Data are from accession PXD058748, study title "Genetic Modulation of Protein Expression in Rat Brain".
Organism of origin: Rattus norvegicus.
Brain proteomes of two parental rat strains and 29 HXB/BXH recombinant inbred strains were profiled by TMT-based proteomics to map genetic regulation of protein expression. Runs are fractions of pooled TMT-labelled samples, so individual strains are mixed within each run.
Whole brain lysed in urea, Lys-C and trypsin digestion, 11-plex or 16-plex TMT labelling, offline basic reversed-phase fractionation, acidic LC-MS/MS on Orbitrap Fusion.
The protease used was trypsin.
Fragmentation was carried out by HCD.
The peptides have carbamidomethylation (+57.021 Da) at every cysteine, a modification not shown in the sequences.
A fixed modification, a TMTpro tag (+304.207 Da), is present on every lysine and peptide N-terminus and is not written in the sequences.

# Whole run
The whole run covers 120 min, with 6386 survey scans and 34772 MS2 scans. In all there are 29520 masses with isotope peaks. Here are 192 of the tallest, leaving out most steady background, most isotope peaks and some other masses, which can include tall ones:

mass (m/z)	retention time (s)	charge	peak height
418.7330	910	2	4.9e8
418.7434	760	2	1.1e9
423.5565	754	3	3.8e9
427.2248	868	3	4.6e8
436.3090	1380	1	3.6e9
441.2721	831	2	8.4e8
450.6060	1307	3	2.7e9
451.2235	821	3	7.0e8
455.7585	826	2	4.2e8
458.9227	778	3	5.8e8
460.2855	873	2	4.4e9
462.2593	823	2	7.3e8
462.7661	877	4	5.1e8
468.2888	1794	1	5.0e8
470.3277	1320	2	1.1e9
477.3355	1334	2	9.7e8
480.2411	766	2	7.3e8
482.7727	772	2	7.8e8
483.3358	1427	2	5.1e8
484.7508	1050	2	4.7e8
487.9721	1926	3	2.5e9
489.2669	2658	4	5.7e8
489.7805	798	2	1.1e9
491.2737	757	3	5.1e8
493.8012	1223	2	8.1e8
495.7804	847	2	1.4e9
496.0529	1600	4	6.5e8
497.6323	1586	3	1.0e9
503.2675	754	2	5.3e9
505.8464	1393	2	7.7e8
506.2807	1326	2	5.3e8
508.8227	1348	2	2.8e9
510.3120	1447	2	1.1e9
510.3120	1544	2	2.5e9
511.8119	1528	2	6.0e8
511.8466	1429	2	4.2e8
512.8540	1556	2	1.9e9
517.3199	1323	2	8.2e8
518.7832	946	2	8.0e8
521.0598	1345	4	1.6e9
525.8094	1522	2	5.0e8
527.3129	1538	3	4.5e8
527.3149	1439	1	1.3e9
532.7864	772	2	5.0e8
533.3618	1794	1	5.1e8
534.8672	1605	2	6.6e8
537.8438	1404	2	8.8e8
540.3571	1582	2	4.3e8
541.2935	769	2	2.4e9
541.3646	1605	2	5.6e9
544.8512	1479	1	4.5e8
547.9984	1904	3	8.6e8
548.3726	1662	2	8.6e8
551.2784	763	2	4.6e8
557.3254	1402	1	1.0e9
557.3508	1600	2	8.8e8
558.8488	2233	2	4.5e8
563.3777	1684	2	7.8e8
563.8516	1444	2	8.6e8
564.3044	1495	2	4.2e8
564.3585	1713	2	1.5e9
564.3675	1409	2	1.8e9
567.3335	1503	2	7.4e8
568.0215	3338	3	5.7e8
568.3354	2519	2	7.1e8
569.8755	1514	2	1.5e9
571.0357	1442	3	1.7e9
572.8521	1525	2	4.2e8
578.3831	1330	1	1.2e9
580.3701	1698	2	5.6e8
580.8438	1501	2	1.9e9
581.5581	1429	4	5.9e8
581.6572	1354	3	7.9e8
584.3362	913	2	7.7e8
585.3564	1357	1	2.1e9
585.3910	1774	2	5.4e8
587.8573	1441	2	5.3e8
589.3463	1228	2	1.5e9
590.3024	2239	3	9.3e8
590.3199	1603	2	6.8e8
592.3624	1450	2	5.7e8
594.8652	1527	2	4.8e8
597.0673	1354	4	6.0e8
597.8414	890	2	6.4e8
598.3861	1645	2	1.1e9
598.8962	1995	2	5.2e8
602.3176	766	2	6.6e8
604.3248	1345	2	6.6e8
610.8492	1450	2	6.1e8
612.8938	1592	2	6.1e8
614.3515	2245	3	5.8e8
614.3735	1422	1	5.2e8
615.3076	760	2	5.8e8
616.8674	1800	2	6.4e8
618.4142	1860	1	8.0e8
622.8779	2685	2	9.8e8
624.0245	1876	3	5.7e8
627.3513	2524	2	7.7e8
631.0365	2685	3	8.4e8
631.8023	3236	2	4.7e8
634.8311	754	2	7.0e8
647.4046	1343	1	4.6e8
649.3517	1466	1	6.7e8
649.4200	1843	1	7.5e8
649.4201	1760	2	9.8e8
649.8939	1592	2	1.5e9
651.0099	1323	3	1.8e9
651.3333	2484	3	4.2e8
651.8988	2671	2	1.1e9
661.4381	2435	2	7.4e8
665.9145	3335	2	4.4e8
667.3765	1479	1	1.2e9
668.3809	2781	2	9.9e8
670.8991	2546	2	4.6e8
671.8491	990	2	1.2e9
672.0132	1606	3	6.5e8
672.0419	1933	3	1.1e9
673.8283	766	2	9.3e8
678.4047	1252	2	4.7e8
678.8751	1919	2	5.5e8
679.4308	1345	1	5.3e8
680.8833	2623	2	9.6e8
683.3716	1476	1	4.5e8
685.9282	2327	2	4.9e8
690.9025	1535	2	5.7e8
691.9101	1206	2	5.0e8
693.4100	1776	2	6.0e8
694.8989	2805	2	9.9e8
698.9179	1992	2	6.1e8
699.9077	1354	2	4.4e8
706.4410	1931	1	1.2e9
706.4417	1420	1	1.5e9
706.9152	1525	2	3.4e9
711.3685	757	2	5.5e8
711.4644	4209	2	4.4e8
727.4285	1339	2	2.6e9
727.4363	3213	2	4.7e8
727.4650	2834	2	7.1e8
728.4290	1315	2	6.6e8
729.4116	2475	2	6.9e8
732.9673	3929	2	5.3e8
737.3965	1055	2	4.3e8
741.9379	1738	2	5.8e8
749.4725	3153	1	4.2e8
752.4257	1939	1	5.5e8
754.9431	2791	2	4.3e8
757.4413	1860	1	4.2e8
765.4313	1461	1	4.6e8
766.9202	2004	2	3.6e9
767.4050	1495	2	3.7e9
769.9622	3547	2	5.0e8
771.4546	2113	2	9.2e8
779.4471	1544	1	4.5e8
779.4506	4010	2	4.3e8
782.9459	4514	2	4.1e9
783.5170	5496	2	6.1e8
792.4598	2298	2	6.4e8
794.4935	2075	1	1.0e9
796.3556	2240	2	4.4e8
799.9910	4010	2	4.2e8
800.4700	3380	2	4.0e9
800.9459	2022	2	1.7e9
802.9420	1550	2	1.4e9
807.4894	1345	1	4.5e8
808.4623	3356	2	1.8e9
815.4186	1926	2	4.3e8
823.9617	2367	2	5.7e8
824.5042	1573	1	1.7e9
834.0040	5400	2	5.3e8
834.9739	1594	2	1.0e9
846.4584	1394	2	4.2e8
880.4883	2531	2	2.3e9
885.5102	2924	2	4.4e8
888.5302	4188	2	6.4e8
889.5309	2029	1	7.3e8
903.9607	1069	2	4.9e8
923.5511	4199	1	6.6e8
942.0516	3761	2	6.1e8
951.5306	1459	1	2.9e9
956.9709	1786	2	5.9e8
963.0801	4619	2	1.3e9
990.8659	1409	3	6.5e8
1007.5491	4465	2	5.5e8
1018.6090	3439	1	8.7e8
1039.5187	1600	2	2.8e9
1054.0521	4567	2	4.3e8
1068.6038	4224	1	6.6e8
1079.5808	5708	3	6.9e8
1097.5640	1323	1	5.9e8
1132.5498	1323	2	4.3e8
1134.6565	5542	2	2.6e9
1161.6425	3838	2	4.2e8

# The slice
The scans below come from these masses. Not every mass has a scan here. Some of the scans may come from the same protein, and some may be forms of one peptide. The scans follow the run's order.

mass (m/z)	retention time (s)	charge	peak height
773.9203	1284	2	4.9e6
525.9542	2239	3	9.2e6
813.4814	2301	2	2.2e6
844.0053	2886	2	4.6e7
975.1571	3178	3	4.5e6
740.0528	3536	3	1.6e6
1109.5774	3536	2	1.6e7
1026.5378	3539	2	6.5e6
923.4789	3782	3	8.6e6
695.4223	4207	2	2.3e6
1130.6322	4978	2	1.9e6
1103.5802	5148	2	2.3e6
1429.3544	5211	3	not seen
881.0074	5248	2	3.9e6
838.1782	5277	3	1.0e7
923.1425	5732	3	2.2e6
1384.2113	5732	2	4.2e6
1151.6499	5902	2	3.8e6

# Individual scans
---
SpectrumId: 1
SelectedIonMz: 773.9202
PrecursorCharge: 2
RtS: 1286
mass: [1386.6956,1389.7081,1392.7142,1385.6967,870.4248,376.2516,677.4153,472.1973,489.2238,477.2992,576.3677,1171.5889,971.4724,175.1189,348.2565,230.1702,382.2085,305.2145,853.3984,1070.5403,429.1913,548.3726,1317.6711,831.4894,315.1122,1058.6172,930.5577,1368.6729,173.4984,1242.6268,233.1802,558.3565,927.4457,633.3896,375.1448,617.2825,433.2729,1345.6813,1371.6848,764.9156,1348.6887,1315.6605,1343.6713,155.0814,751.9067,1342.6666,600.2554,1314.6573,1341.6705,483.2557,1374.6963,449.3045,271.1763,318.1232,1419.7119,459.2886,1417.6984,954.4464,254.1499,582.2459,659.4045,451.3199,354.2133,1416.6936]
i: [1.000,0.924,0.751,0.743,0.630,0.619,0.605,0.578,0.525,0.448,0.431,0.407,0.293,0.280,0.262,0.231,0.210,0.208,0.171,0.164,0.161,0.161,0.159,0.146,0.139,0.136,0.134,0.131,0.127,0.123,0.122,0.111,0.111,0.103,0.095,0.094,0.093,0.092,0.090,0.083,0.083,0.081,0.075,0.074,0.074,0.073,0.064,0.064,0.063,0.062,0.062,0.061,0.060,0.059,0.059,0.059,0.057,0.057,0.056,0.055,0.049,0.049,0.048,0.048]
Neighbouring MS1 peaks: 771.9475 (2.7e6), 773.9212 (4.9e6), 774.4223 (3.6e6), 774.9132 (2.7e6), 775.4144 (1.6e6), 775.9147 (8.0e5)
Match: ATVTPGVQPGCR (0.99)
From: Contactin associated protein family member 4 (Cntnap4, A0ABK0L7V6)
Fragment assignments: 870.4248 is y8, 376.2516 is b1, 677.4153 is b4, 472.1973 is y4-NH3, 489.2238 is y4, 477.2992 is b2, 576.3677 is b3, 1171.5889 is y11, 971.4724 is y9, 175.1189 is y1, 348.2565 is a1, 382.2085 is PGVQ internal, 305.2145 is cleaved tag, 853.3984 is y8-NH3, 1070.5403 is y10, 548.3726 is a3, 831.4894 is b6, 315.1122 is PGC internal, 1058.6172 is b8, 930.5577 is b7, 558.3565 is b3-H2O, 375.1448 is y3-NH3, 617.2825 is y5, 764.9156 is precursor-H2O^2+, 155.0814 is PG internal, 600.2554 is y5-NH3, 449.3045 is a2, 318.1232 is y2-NH3, 459.2886 is b2-H2O, 954.4464 is y9-NH3, 254.1499 is PGV internal, 659.4045 is b4-H2O

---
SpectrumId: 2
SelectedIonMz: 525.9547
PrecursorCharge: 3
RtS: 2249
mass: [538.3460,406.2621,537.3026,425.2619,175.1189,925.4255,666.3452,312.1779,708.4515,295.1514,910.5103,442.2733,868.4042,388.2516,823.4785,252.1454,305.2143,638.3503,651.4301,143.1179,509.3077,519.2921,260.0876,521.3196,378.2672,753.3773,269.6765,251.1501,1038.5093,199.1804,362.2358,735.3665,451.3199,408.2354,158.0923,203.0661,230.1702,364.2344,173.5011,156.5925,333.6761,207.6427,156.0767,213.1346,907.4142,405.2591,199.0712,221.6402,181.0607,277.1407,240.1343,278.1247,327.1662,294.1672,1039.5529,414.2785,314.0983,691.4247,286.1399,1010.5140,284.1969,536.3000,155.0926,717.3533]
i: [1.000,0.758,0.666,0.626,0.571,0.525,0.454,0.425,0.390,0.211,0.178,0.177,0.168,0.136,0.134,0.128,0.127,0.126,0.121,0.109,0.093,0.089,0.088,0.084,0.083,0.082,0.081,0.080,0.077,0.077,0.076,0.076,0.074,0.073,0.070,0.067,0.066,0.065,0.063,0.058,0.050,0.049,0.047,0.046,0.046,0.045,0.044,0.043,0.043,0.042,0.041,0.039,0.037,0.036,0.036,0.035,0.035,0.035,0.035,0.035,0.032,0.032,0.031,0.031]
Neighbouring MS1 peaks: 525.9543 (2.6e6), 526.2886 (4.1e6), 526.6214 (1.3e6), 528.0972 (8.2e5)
Match: TMESDGILLHR (0.99)
From: Contactin associated protein family member 4 (Cntnap4, A0ABK0L7V6)
Fragment assignments: 538.3460 is y4, 406.2621 is b1, 537.3026 is b2, 425.2619 is y3, 175.1189 is y1, 925.4255 is b6, 666.3452 is b3, 312.1779 is y2, 708.4515 is y6, 295.1514 is y2-NH3, 910.5103 is y8, 868.4042 is b5, 823.4785 is y7, 305.2143 is cleaved tag, 638.3503 is a3, 651.4301 is y5, 509.3077 is a2, 519.2921 is b2-H2O, 260.0876 is SDG internal, 521.3196 is y4-NH3, 378.2672 is a1, 753.3773 is b4, 269.6765 is y4^2+, 251.1501 is LH internal, 1038.5093 is b7, 735.3665 is b4-H2O, 408.2354 is y3-NH3, 158.0923 is y1-NH3, 203.0661 is SD internal, 364.2344 is LLH internal, 156.5925 is y2^2+, 213.1346 is y3^2+, 907.4142 is b6-H2O, 294.1672 is y2-H2O, 1039.5529 is y9, 691.4247 is y6-NH3, 286.1399 is DGI internal, 1010.5140 is a7, 284.1969 is GIL internal

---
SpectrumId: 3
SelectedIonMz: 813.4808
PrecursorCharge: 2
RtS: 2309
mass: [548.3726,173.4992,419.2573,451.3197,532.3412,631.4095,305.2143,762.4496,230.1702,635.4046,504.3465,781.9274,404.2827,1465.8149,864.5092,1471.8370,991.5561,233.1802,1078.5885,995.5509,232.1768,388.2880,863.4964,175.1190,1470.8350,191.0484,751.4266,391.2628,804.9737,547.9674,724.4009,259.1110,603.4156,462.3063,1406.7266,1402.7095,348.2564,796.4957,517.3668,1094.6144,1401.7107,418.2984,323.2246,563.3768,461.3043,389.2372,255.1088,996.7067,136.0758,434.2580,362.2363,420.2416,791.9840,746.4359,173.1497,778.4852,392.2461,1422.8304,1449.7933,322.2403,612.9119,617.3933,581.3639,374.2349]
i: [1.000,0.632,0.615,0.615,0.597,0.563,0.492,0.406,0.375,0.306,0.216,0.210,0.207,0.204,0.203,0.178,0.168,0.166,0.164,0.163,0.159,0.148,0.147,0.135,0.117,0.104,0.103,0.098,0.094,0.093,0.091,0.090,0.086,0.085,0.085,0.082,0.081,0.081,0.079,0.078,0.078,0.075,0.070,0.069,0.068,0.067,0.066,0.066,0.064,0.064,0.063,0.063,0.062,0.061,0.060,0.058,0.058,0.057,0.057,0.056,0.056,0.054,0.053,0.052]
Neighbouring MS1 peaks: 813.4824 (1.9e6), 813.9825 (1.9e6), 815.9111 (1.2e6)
Match: NIVMTQSPK (0.99)
Fragment assignments: 548.3726 is y2, 419.2573 is b1, 451.3197 is y1, 532.3412 is b2, 631.4095 is b3, 305.2143 is cleaved tag, 762.4496 is b4, 635.4046 is y3, 504.3465 is a2, 864.5092 is y5, 991.5561 is b6, 1078.5885 is b7, 995.5509 is y6, 863.4964 is b5, 391.2628 is a1, 804.9737 is precursor-NH3^2+, 603.4156 is a3, 1094.6144 is y7, 746.4359 is y4-NH3, 617.3933 is y3-H2O

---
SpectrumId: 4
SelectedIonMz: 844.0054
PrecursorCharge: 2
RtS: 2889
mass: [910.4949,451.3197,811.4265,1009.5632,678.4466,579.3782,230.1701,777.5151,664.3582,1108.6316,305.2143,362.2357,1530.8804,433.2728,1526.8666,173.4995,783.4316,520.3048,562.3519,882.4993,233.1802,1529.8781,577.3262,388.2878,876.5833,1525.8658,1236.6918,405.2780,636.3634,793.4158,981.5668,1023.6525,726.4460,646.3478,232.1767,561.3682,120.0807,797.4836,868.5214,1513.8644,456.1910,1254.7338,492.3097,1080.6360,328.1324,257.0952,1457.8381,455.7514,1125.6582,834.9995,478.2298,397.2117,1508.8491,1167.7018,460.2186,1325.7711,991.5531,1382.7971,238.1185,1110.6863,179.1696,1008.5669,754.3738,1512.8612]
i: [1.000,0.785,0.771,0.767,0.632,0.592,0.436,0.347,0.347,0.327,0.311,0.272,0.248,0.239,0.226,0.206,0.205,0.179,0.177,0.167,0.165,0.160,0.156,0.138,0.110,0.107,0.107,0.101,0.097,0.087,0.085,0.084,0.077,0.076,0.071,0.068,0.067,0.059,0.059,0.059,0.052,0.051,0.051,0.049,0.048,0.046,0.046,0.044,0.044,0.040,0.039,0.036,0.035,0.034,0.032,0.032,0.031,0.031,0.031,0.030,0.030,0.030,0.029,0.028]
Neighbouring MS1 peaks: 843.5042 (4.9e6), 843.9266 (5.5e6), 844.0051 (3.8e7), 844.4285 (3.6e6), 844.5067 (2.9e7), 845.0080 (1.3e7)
Match: GASGSFVVVQK (0.99)
From: Heterochromatin protein 1-binding protein 3 (Hp1bp3, Q6P747)
Fragment assignments: 910.4949 is b7, 451.3197 is y1, 811.4265 is b6, 1009.5632 is b8, 678.4466 is y3, 579.3782 is y2, 777.5151 is y4, 664.3582 is b5, 1108.6316 is b9, 305.2143 is cleaved tag, 362.2357 is b1, 433.2728 is b2, 783.4316 is a6, 520.3048 is b3, 562.3519 is y2-NH3, 882.4993 is a7, 577.3262 is b4, 876.5833 is y5, 1236.6918 is b10, 405.2780 is a2, 636.3634 is a5, 793.4158 is b6-H2O, 981.5668 is a8, 1023.6525 is y6, 646.3478 is b5-H2O, 561.3682 is y2-H2O, 120.0807 is immonium F, 1254.7338 is y9, 492.3097 is a3, 1080.6360 is a9, 834.9995 is precursor-H2O^2+, 1167.7018 is y8, 1325.7711 is y10, 991.5531 is b8-H2O, 1110.6863 is y7

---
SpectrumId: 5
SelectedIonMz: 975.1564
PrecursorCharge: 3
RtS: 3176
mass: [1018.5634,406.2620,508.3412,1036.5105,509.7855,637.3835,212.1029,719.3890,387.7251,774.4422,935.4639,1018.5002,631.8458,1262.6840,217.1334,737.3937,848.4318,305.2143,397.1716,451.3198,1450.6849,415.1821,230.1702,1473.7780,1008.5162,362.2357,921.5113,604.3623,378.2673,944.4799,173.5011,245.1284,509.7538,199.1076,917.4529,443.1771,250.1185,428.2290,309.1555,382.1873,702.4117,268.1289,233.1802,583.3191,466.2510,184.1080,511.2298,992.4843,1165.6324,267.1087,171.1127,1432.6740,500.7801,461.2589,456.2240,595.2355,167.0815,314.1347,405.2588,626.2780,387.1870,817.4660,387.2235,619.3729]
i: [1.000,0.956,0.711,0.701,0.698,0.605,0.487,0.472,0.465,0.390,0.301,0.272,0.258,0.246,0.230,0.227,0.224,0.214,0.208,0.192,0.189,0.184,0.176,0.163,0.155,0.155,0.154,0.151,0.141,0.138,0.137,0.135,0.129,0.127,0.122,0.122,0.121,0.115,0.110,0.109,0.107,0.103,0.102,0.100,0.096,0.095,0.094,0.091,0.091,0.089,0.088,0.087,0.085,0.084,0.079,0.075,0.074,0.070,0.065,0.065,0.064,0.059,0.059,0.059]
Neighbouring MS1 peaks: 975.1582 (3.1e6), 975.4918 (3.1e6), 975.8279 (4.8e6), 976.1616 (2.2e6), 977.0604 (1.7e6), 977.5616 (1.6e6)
Match: TPTDESTPTSEPNPFPFHEGK (0.99)
From: Ankyrin 3 (Ank3, A0ABK0M8U1)
Fragment assignments: 1018.5634 is y6, 406.2620 is b1, 508.3412 is y2, 1036.5105 is b7, 509.7855 is y6^2+, 637.3835 is y3, 212.1029 is PN internal, 719.3890 is b4, 387.7251 is y4^2+, 774.4422 is y4, 935.4639 is b6, 1018.5002 is b7-H2O, 631.8458 is y8^2+, 1262.6840 is y8, 217.1334 is PF-CO internal, 737.3937 is y10^2+, 848.4318 is b5, 305.2143 is cleaved tag, 451.3198 is y1, 1450.6849 is b11, 415.1821 is ESTP internal, 1473.7780 is y10, 1008.5162 is a7, 921.5113 is y5, 604.3623 is b3, 378.2673 is a1, 944.4799 is y14^2+, 245.1284 is PF internal, 199.1076 is PT internal, 917.4529 is b6-H2O, 443.1771 is PTDE internal, 309.1555 is PNP internal, 382.1873 is PFH internal, 583.3191 is y7^2+, 184.1080 is PN-CO internal, 511.2298 is PFHE internal, 1165.6324 is y7, 267.1087 is HE internal, 171.1127 is PT-CO internal, 1432.6740 is b11-H2O, 500.7801 is y6-H2O^2+, 461.2589 is y5^2+, 456.2240 is PNPF internal, 314.1347 is PTD internal, 626.2780 is PTSEPN internal, 387.1870 is STPT internal, 619.3729 is y3-H2O

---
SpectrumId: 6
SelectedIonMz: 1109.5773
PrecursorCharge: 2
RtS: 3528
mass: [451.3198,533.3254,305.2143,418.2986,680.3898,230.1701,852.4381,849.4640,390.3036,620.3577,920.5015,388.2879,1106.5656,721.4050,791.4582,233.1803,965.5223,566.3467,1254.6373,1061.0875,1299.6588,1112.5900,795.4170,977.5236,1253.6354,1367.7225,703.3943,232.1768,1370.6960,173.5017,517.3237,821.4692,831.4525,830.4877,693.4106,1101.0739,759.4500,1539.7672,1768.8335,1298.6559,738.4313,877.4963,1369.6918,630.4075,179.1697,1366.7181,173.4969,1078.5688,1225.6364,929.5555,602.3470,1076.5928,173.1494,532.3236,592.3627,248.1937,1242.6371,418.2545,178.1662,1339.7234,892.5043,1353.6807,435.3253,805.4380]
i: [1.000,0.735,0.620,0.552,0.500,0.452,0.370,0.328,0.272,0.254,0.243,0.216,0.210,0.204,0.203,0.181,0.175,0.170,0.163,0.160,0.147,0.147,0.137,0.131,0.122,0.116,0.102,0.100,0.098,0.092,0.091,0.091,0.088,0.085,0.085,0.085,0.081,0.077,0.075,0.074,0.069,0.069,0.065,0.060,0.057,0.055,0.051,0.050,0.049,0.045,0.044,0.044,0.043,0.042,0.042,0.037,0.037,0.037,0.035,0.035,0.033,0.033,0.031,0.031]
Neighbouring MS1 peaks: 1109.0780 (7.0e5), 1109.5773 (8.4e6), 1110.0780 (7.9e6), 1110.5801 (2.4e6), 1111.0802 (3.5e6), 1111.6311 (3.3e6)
Match: LDSTQAGEFLGDNDK (0.99)
From: Brefeldin A-inhibited guanine nucleotide-exchange protein 1 (Arfgef1, D4A631)
Fragment assignments: 451.3198 is y1, 533.3254 is b2, 305.2143 is cleaved tag, 418.2986 is b1, 680.3898 is y3, 852.4381 is y5, 849.4640 is b5, 390.3036 is a1, 620.3577 is b3, 920.5015 is b6, 1106.5656 is b8, 721.4050 is b4, 965.5223 is y6, 566.3467 is y2, 1254.6373 is b9 isotope, 1112.5900 is y7, 795.4170 is y4, 977.5236 is b7, 1253.6354 is b9, 703.3943 is b4-H2O, 1370.6960 is y10 isotope, 821.4692 is a5, 831.4525 is b5-H2O, 693.4106 is a4, 1101.0739 is precursor-NH3^2+, 1298.6559 is y9, 1369.6918 is y10, 1366.7181 is b10, 1078.5688 is a8, 1225.6364 is a9, 602.3470 is b3-H2O, 592.3627 is a3, 892.5043 is a6

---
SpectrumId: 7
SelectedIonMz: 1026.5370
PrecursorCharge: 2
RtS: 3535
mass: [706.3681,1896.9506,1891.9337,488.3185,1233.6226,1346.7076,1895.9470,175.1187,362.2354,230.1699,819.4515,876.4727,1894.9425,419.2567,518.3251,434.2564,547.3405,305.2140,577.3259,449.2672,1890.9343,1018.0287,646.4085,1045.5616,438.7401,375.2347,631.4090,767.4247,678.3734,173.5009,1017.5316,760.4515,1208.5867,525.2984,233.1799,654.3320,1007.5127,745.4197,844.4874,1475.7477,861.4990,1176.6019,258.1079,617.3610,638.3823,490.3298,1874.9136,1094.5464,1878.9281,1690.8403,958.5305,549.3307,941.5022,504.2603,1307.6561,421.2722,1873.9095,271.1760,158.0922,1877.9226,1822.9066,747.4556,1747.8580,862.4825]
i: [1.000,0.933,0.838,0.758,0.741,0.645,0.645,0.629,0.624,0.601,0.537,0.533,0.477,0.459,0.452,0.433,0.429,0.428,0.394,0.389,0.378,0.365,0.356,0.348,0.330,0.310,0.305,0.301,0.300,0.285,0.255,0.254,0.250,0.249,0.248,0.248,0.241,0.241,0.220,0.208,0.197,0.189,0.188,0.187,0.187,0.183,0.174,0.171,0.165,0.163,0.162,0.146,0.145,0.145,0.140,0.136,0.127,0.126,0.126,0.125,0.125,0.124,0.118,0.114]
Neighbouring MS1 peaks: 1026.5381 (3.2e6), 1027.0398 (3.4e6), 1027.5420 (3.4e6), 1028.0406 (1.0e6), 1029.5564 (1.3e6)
Match: GSQELGMSNVQELSLR (0.99)
From: Brefeldin A-inhibited guanine nucleotide-exchange protein 1 (Arfgef1, D4A631)
Fragment assignments: 706.3681 is b4, 488.3185 is y4, 1233.6226 is y11, 1346.7076 is y12, 175.1187 is y1, 362.2354 is b1, 819.4515 is b5, 876.4727 is b6, 305.2140 is cleaved tag, 577.3259 is b3, 449.2672 is b2, 1018.0287 is precursor-NH3^2+, 1045.5616 is y9, 375.2347 is y3, 678.3734 is a4, 1017.5316 is precursor-H2O^2+, 1208.5867 is b9, 1007.5127 is b7, 745.4197 is y6, 844.4874 is y7, 1475.7477 is y13, 1176.6019 is y10, 258.1079 is QE internal, 617.3610 is y5, 1094.5464 is b8, 1690.8403 is y15, 958.5305 is y8, 549.3307 is a3, 941.5022 is y8-NH3, 1307.6561 is b10, 421.2722 is a2, 271.1760 is y2-NH3, 158.0922 is y1-NH3, 1747.8580 is b14-NH3

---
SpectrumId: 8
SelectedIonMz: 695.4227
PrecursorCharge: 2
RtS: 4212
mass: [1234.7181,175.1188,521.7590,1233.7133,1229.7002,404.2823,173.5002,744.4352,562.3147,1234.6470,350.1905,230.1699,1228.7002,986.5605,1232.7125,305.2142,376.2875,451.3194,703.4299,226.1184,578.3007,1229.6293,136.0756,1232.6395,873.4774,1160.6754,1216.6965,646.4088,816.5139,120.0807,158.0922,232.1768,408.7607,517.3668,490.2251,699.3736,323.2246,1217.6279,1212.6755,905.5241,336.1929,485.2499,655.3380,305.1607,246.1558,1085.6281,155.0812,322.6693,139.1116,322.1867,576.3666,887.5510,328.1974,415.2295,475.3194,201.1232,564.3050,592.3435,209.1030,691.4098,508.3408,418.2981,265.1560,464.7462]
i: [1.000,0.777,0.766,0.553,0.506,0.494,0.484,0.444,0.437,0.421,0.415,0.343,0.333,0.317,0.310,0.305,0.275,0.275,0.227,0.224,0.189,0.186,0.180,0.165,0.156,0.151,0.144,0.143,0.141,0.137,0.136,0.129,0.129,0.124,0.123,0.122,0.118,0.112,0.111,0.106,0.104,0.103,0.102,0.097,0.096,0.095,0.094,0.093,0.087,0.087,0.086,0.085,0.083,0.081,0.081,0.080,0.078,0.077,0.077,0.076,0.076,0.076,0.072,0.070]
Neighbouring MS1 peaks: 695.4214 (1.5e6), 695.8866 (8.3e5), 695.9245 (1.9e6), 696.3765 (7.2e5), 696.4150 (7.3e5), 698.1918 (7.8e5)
Match: VLEGLAASGLR (0.99)
From: tRNA (guanine(26)-N(2))-dimethyltransferase (Trmt1, A0A140UHW6)
Fragment assignments: 175.1188 is y1, 404.2823 is b1, 744.4352 is y8, 986.5605 is y10, 305.2142 is cleaved tag, 376.2875 is a1, 703.4299 is b4, 873.4774 is y9, 646.4088 is b3, 816.5139 is b5, 158.0922 is y1-NH3, 517.3668 is b2, 887.5510 is b6, 328.1974 is y3-NH3, 415.2295 is y4-NH3

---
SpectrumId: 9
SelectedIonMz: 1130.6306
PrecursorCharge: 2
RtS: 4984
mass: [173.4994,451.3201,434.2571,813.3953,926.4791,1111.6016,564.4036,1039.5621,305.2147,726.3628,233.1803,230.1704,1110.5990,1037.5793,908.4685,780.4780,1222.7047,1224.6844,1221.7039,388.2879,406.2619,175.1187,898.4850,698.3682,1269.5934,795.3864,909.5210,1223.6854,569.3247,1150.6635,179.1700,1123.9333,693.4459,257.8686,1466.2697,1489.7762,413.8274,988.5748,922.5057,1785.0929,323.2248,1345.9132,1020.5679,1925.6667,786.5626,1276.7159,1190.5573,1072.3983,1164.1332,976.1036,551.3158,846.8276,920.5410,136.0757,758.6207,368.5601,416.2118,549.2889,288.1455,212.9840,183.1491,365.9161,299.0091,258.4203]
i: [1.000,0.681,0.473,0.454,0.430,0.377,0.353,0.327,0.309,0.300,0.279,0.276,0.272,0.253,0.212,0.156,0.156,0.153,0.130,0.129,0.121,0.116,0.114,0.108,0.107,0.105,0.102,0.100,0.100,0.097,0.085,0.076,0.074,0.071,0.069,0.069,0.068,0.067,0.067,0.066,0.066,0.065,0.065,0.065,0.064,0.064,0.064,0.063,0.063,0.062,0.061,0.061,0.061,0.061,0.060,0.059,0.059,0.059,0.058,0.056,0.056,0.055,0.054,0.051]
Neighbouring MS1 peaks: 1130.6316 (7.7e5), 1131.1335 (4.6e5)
Match: EYESIIAIQESELK (0.99)
From: Nucleobindin-2 (Nucb2, Q9JI85)
Fragment assignments: 451.3201 is y1, 434.2571 is b1, 813.3953 is b4, 926.4791 is b5, 564.4036 is y2, 1039.5621 is b6, 305.2147 is cleaved tag, 726.3628 is b3, 1110.5990 is b7, 1037.5793 is y6, 908.4685 is b5-H2O, 780.4780 is y4, 1222.7047 is y8 isotope, 1221.7039 is y8, 406.2619 is a1, 898.4850 is a5, 698.3682 is a3, 795.3864 is b4-H2O, 909.5210 is y5, 1223.6854 is b8, 569.3247 is a2, 1150.6635 is y7, 693.4459 is y3, 136.0757 is immonium Y

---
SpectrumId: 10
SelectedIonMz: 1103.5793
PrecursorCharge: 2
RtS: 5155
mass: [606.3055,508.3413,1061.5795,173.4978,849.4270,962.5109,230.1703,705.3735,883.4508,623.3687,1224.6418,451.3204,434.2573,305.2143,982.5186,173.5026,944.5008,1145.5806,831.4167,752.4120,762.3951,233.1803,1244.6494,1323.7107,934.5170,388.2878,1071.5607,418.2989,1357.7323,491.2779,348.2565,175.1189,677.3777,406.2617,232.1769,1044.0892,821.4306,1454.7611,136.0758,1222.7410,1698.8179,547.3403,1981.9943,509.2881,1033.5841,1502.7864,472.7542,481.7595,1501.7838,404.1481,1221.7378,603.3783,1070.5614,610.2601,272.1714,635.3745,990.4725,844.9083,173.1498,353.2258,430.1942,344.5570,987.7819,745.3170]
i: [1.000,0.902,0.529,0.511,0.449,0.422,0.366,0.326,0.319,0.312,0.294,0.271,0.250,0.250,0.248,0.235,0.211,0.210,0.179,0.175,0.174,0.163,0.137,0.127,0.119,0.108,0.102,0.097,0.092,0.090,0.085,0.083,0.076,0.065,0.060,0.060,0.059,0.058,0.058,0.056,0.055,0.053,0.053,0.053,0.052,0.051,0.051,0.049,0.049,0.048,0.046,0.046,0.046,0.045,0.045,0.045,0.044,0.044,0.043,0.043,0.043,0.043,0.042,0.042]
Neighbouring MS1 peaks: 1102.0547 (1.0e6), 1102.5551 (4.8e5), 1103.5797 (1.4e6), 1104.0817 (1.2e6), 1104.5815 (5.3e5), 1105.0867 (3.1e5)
Match: EGDVGSLVYVMEDGK (0.99)
From: cGMP-dependent protein kinase (Prkg1, A0A8I6A9E8)
Fragment assignments: 606.3055 is b3, 508.3413 is y2, 1061.5795 is b8, 849.4270 is b6, 962.5109 is b7, 705.3735 is b4, 883.4508 is y5, 623.3687 is y3, 1224.6418 is b9, 451.3204 is y1, 434.2573 is b1, 305.2143 is cleaved tag, 982.5186 is y6, 944.5008 is b7-H2O, 1145.5806 is y7, 831.4167 is b6-H2O, 752.4120 is y4, 762.3951 is b5, 1244.6494 is y8, 1323.7107 is b10, 934.5170 is a7, 1357.7323 is y9, 491.2779 is b2, 677.3777 is a4, 406.2617 is a1, 821.4306 is a6, 1454.7611 is b11, 136.0758 is immonium Y, 1698.8179 is b13, 1033.5841 is a8, 1502.7864 is y11 isotope, 1501.7838 is y11

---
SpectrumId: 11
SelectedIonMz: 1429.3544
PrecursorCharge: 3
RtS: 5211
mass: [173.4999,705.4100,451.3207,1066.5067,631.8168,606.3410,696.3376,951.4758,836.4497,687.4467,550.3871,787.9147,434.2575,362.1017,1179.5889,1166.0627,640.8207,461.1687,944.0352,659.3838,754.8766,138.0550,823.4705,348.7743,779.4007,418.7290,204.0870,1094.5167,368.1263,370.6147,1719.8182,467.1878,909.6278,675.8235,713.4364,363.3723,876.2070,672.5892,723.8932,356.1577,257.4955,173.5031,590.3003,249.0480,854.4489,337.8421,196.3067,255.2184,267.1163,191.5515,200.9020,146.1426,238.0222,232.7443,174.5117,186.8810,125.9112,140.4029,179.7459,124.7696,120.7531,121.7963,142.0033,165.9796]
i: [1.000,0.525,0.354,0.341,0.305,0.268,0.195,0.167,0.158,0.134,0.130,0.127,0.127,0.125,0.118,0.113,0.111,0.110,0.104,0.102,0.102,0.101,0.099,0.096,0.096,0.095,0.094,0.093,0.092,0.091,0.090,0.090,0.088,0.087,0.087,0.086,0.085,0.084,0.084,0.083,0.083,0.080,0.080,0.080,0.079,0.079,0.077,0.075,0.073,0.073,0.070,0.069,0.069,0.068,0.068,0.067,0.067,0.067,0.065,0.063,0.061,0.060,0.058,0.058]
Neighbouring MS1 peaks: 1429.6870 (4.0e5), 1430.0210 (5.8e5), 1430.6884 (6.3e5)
Match: ETAVMDDLTEVLCSSPGNSGATGDGASSGASGAQNHVK (0.90)
From: MOB kinase activator 2 (Mob2, A0ABK0LBN8)
Fragment assignments: 705.4100 is b4, 451.3207 is y1, 1066.5067 is b7, 606.3410 is b3, 951.4758 is b6, 836.4497 is b5, 687.4467 is y3, 550.3871 is y2, 787.9147 is y14^2+, 434.2575 is b1, 362.1017 is MDD internal, 1179.5889 is b8, 1166.0627 is y23^2+, 461.1687 is VMDD internal, 779.4007 is y14-NH3^2+, 356.1577 is SPGN internal

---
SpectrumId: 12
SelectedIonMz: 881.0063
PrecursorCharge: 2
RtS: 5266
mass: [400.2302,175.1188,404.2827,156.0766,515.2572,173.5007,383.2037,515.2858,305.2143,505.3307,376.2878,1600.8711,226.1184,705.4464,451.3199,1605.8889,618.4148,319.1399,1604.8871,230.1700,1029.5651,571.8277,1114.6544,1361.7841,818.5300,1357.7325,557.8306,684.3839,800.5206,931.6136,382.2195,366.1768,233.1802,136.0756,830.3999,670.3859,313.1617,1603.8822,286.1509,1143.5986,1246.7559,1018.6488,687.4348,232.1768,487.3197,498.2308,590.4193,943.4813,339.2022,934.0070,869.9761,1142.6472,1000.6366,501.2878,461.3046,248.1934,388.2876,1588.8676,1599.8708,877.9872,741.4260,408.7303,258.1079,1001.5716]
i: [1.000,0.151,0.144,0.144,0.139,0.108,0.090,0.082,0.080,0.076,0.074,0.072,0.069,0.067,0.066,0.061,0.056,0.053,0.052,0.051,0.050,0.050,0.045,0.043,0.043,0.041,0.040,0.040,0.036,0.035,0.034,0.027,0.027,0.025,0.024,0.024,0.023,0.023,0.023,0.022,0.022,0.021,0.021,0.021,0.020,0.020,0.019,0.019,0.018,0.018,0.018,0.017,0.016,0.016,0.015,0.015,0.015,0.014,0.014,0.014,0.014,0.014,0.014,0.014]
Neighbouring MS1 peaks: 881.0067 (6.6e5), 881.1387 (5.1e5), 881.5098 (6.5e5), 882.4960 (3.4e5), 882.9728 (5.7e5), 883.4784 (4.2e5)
Match: VTISLLSLDDPQR (0.99)
From: Inter alpha-trypsin inhibitor, heavy chain 4 (Itih4, F7EYF5)
Fragment assignments: 400.2302 is y3, 175.1188 is y1, 404.2827 is b1, 515.2572 is y4, 383.2037 is y3-NH3, 305.2143 is cleaved tag, 505.3307 is b2, 376.2878 is a1, 226.1184 is PQ internal, 705.4464 is b4, 618.4148 is b3, 1361.7841 is b10, 818.5300 is b5, 1357.7325 is y12, 800.5206 is b5-H2O, 931.6136 is b6, 382.2195 is y3-H2O, 830.3999 is y7, 286.1509 is y2-NH3, 1143.5986 is y10, 1246.7559 is b9, 1018.6488 is b7, 687.4348 is b4-H2O, 487.3197 is b2-H2O, 498.2308 is y4-NH3, 590.4193 is a3, 943.4813 is y8, 1000.6366 is b7-H2O

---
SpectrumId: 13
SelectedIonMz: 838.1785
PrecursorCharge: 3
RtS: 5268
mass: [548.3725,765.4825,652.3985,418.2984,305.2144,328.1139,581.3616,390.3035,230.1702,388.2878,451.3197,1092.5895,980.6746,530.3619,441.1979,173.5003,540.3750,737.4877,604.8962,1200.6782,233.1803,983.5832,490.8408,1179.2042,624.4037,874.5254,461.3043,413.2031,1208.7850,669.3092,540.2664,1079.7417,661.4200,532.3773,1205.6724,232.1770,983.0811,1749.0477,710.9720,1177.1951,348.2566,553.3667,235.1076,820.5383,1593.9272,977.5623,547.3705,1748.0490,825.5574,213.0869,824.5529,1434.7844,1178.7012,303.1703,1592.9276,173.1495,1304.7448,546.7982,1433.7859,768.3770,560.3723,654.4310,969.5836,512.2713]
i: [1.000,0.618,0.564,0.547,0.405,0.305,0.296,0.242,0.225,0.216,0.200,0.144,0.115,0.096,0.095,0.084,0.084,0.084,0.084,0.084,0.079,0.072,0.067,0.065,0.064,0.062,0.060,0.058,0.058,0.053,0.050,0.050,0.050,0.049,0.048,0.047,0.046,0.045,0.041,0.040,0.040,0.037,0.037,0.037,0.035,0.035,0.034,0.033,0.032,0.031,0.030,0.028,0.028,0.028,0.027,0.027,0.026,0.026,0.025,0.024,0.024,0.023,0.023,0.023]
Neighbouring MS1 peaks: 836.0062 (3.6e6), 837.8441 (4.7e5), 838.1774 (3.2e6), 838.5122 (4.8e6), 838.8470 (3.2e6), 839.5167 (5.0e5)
Match: IYALPDDLVEVKPK (0.99)
From: Plastin 1 (Pls1, A0A0G2QC04)
Fragment assignments: 548.3725 is y2, 765.4825 is b4, 652.3985 is b3, 418.2984 is b1, 305.2144 is cleaved tag, 328.1139 is PDD internal, 581.3616 is b2, 390.3035 is a1, 451.3197 is y1, 1092.5895 is b7, 980.6746 is y3, 530.3619 is y2-H2O, 441.1979 is LPDD internal, 540.3750 is y4^2+, 737.4877 is a4, 604.8962 is y5^2+, 983.5832 is b12^2+ isotope, 490.8408 is y3^2+, 624.4037 is a3, 874.5254 is y10^2+, 1208.7850 is y5, 669.3092 is PDDLVE internal, 540.2664 is PDDLV internal, 1079.7417 is y4, 661.4200 is EVK internal, 532.3773 is VK internal, 1205.6724 is b8, 983.0811 is b12^2+, 1749.0477 is y10 isotope, 710.9720 is y7^2+, 553.3667 is a2, 235.1076 is YA internal, 977.5623 is b6, 1748.0490 is y10, 213.0869 is PD internal, 1434.7844 is b10 isotope, 1304.7448 is b9, 1433.7859 is b10, 654.4310 is y6^2+

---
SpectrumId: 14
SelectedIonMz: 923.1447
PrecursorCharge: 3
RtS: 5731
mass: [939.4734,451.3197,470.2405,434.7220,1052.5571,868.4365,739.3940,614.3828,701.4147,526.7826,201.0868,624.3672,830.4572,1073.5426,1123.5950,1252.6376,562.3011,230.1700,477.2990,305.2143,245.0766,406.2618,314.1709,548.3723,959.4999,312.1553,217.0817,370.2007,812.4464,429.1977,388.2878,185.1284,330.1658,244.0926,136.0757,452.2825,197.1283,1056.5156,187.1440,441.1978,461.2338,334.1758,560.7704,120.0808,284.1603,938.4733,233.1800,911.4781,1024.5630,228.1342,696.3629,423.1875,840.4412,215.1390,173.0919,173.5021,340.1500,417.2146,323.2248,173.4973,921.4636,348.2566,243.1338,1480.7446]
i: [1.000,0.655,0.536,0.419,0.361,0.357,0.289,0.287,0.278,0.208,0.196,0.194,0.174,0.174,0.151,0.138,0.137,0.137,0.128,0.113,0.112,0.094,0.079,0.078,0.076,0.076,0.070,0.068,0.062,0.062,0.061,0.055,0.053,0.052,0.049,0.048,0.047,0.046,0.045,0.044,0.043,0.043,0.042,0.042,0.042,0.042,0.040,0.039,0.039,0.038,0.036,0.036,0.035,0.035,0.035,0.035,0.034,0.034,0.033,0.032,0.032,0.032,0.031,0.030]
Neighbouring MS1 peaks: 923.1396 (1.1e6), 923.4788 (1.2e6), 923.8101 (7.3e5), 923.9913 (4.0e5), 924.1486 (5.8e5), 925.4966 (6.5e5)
Match: TAFDEAIAELDTLNEESYK (0.99)
From: 14-3-3 protein beta/alpha (Ywhab, P35213)
Fragment assignments: 939.4734 is b6, 451.3197 is y1, 1052.5571 is b7, 868.4365 is b5, 739.3940 is b4, 614.3828 is y2, 701.4147 is y3, 201.0868 is EA internal, 624.3672 is b3, 830.4572 is y4, 1073.5426 is y6, 1123.5950 is b8, 1252.6376 is b9, 477.2990 is b2, 305.2143 is cleaved tag, 245.0766 is DE internal, 406.2618 is b1, 314.1709 is EAI internal, 959.4999 is y5, 312.1553 is LDT-H2O internal, 217.0817 is DT internal, 812.4464 is y4-H2O, 429.1977 is DEAI internal, 185.1284 is AI internal, 330.1658 is LDT internal, 244.0926 is NE internal, 136.0757 is immonium Y, 197.1283 is TL-H2O internal, 1056.5156 is y6-NH3, 187.1440 is TL-CO internal, 120.0808 is immonium F, 911.4781 is a6, 1024.5630 is a7, 228.1342 is LN internal, 840.4412 is a5, 215.1390 is TL internal, 173.0919 is EA-CO internal, 921.4636 is b6-H2O, 243.1338 is EL internal, 1480.7446 is b11

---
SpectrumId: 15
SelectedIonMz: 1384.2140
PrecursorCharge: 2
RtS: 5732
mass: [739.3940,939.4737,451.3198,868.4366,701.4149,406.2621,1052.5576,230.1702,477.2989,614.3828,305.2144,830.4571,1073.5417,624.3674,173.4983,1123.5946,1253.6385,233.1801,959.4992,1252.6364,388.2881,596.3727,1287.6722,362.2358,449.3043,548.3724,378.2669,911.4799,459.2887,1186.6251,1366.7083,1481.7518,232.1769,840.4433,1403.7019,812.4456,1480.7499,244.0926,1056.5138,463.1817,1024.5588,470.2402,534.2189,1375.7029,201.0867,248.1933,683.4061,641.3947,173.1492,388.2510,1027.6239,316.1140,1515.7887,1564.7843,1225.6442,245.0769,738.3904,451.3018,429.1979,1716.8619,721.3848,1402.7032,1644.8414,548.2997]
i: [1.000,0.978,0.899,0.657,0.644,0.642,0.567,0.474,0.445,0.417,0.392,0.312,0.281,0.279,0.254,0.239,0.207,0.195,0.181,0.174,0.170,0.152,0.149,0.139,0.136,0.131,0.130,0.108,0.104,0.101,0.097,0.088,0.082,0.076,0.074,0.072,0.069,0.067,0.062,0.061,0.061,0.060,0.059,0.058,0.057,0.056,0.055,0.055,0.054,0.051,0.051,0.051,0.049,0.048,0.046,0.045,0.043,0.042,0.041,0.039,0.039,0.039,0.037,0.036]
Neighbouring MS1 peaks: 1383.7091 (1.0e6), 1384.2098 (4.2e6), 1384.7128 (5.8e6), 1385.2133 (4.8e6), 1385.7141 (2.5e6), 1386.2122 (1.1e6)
The same neutral mass as scan 14, at another charge and at about the same time. Shared peaks include that scan's b9, b11, y1, y2, y3, y4, y5 and y6.
Match: TAFDEAIAELDTLNEESYK (0.99)
From: 14-3-3 protein beta/alpha (Ywhab, P35213)
Fragment assignments: 739.3940 is b4, 939.4737 is b6, 451.3198 is y1, 868.4366 is b5, 701.4149 is y3, 406.2621 is b1, 1052.5576 is b7, 477.2989 is b2, 614.3828 is y2, 305.2144 is cleaved tag, 830.4571 is y4, 1073.5417 is y6, 624.3674 is b3, 1123.5946 is b8, 1253.6385 is b9 isotope, 959.4992 is y5, 1252.6364 is b9, 596.3727 is a3, 1287.6722 is y8, 449.3043 is a2, 378.2669 is a1, 911.4799 is a6, 459.2887 is b2-H2O, 1186.6251 is y7, 1481.7518 is b11 isotope, 840.4433 is a5, 812.4456 is y4-H2O, 1480.7499 is b11, 244.0926 is NE internal, 1056.5138 is y6-NH3, 463.1817 is AFDE internal, 1024.5588 is a7, 1375.7029 is precursor-NH3^2+, 201.0867 is EA internal, 683.4061 is y3-H2O, 316.1140 is DEA internal, 1515.7887 is y10, 245.0769 is DE internal, 429.1979 is DEAI internal, 721.3848 is b4-H2O, 1402.7032 is y9, 1644.8414 is y11

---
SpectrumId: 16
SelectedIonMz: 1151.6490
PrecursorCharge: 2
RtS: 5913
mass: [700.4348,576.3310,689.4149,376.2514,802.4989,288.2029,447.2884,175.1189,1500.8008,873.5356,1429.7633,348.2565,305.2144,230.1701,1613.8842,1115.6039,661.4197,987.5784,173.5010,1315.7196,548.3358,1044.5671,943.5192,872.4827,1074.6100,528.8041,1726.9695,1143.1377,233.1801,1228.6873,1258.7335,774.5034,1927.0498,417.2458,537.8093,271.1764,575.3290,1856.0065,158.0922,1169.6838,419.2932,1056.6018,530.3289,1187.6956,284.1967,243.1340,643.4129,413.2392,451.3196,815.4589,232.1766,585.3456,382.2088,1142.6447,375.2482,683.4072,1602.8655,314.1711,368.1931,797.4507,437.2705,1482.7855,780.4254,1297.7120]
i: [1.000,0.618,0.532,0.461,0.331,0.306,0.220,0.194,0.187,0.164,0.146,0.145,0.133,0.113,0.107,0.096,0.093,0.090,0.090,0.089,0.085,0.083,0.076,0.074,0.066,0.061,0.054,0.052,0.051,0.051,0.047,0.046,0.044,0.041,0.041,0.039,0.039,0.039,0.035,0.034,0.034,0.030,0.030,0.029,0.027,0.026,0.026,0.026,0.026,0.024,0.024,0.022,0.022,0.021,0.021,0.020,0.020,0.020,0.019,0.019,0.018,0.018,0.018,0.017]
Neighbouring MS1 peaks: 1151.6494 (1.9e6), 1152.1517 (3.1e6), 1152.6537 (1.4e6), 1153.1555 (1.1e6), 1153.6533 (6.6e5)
Match: AAELIANSLATAGDGLIELR (0.99)
From: Prohibitin 1 (Phb1, P67779)
Fragment assignments: 700.4348 is y6, 576.3310 is b3, 689.4149 is b4, 376.2514 is b1, 802.4989 is b5, 288.2029 is y2, 447.2884 is b2, 175.1189 is y1, 1500.8008 is y15, 873.5356 is b6, 1429.7633 is y14, 348.2565 is a1, 305.2144 is cleaved tag, 1613.8842 is y16, 1115.6039 is y11, 661.4197 is a4, 987.5784 is b7, 1315.7196 is y13, 548.3358 is a3, 1044.5671 is y10, 943.5192 is y9, 872.4827 is y8, 1074.6100 is b8, 1726.9695 is y17, 1143.1377 is precursor-NH3^2+, 1228.6873 is y12, 1258.7335 is b10, 774.5034 is a5, 1927.0498 is y19, 417.2458 is y3, 271.1764 is y2-NH3, 1856.0065 is y18, 158.0922 is y1-NH3, 1169.6838 is b9-H2O, 419.2932 is a2, 1056.6018 is b8-H2O, 530.3289 is y4, 1187.6956 is b9, 284.1967 is GLI internal, 243.1340 is EL internal, 643.4129 is y5, 413.2392 is GLIE internal, 815.4589 is y7, 1142.6447 is precursor-H2O^2+, 683.4072 is y6-NH3, 1602.8655 is b14, 314.1711 is AEL internal, 797.4507 is y7-H2O, 1482.7855 is y15-H2O, 1297.7120 is y13-H2O

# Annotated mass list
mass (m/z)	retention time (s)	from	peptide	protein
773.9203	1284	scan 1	ATVTPGVQPGCR	Cntnap4
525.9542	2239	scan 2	TMESDGILLHR	Cntnap4
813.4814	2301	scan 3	NIVMTQSPK	-
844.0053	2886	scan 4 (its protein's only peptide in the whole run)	GASGSFVVVQK	Hp1bp3 (rests on one peptide)
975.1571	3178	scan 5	TPTDESTPTSEPNPFPFHEGK	Ank3
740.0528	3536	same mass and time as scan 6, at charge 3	LDSTQAGEFLGDNDK	Arfgef1
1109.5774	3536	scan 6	LDSTQAGEFLGDNDK	Arfgef1
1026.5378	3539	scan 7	GSQELGMSNVQELSLR	Arfgef1
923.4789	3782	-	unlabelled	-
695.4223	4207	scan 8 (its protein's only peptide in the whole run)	VLEGLAASGLR	Trmt1 (rests on one peptide)
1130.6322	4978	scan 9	EYESIIAIQESELK	Nucb2
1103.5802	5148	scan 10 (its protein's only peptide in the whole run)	EGDVGSLVYVMEDGK	Prkg1 (rests on one peptide)
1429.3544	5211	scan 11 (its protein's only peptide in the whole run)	ETAVMDDLTEVLCSSPGNSGATGDGASSGASGAQNHVK	Mob2 (rests on one peptide)
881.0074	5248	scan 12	VTISLLSLDDPQR	Itih4
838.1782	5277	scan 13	IYALPDDLVEVKPK	Pls1
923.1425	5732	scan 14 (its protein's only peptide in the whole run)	TAFDEAIAELDTLNEESYK	Ywhab (rests on one peptide)
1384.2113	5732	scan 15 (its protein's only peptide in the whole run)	TAFDEAIAELDTLNEESYK	Ywhab (rests on one peptide)
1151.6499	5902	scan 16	AAELIANSLATAGDGLIELR	Phb1

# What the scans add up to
- Scans 1 and 2: 2 peptides of Contactin associated protein family member 4 (Cntnap4, A0ABK0L7V6). These scans cover residues 250-260 and 984-995 of its 1395 residues.
- Scans 6 and 7: 2 peptides of Brefeldin A-inhibited guanine nucleotide-exchange protein 1 (Arfgef1, D4A631). These scans cover residues 591-606 and 740-754 of its 1846 residues.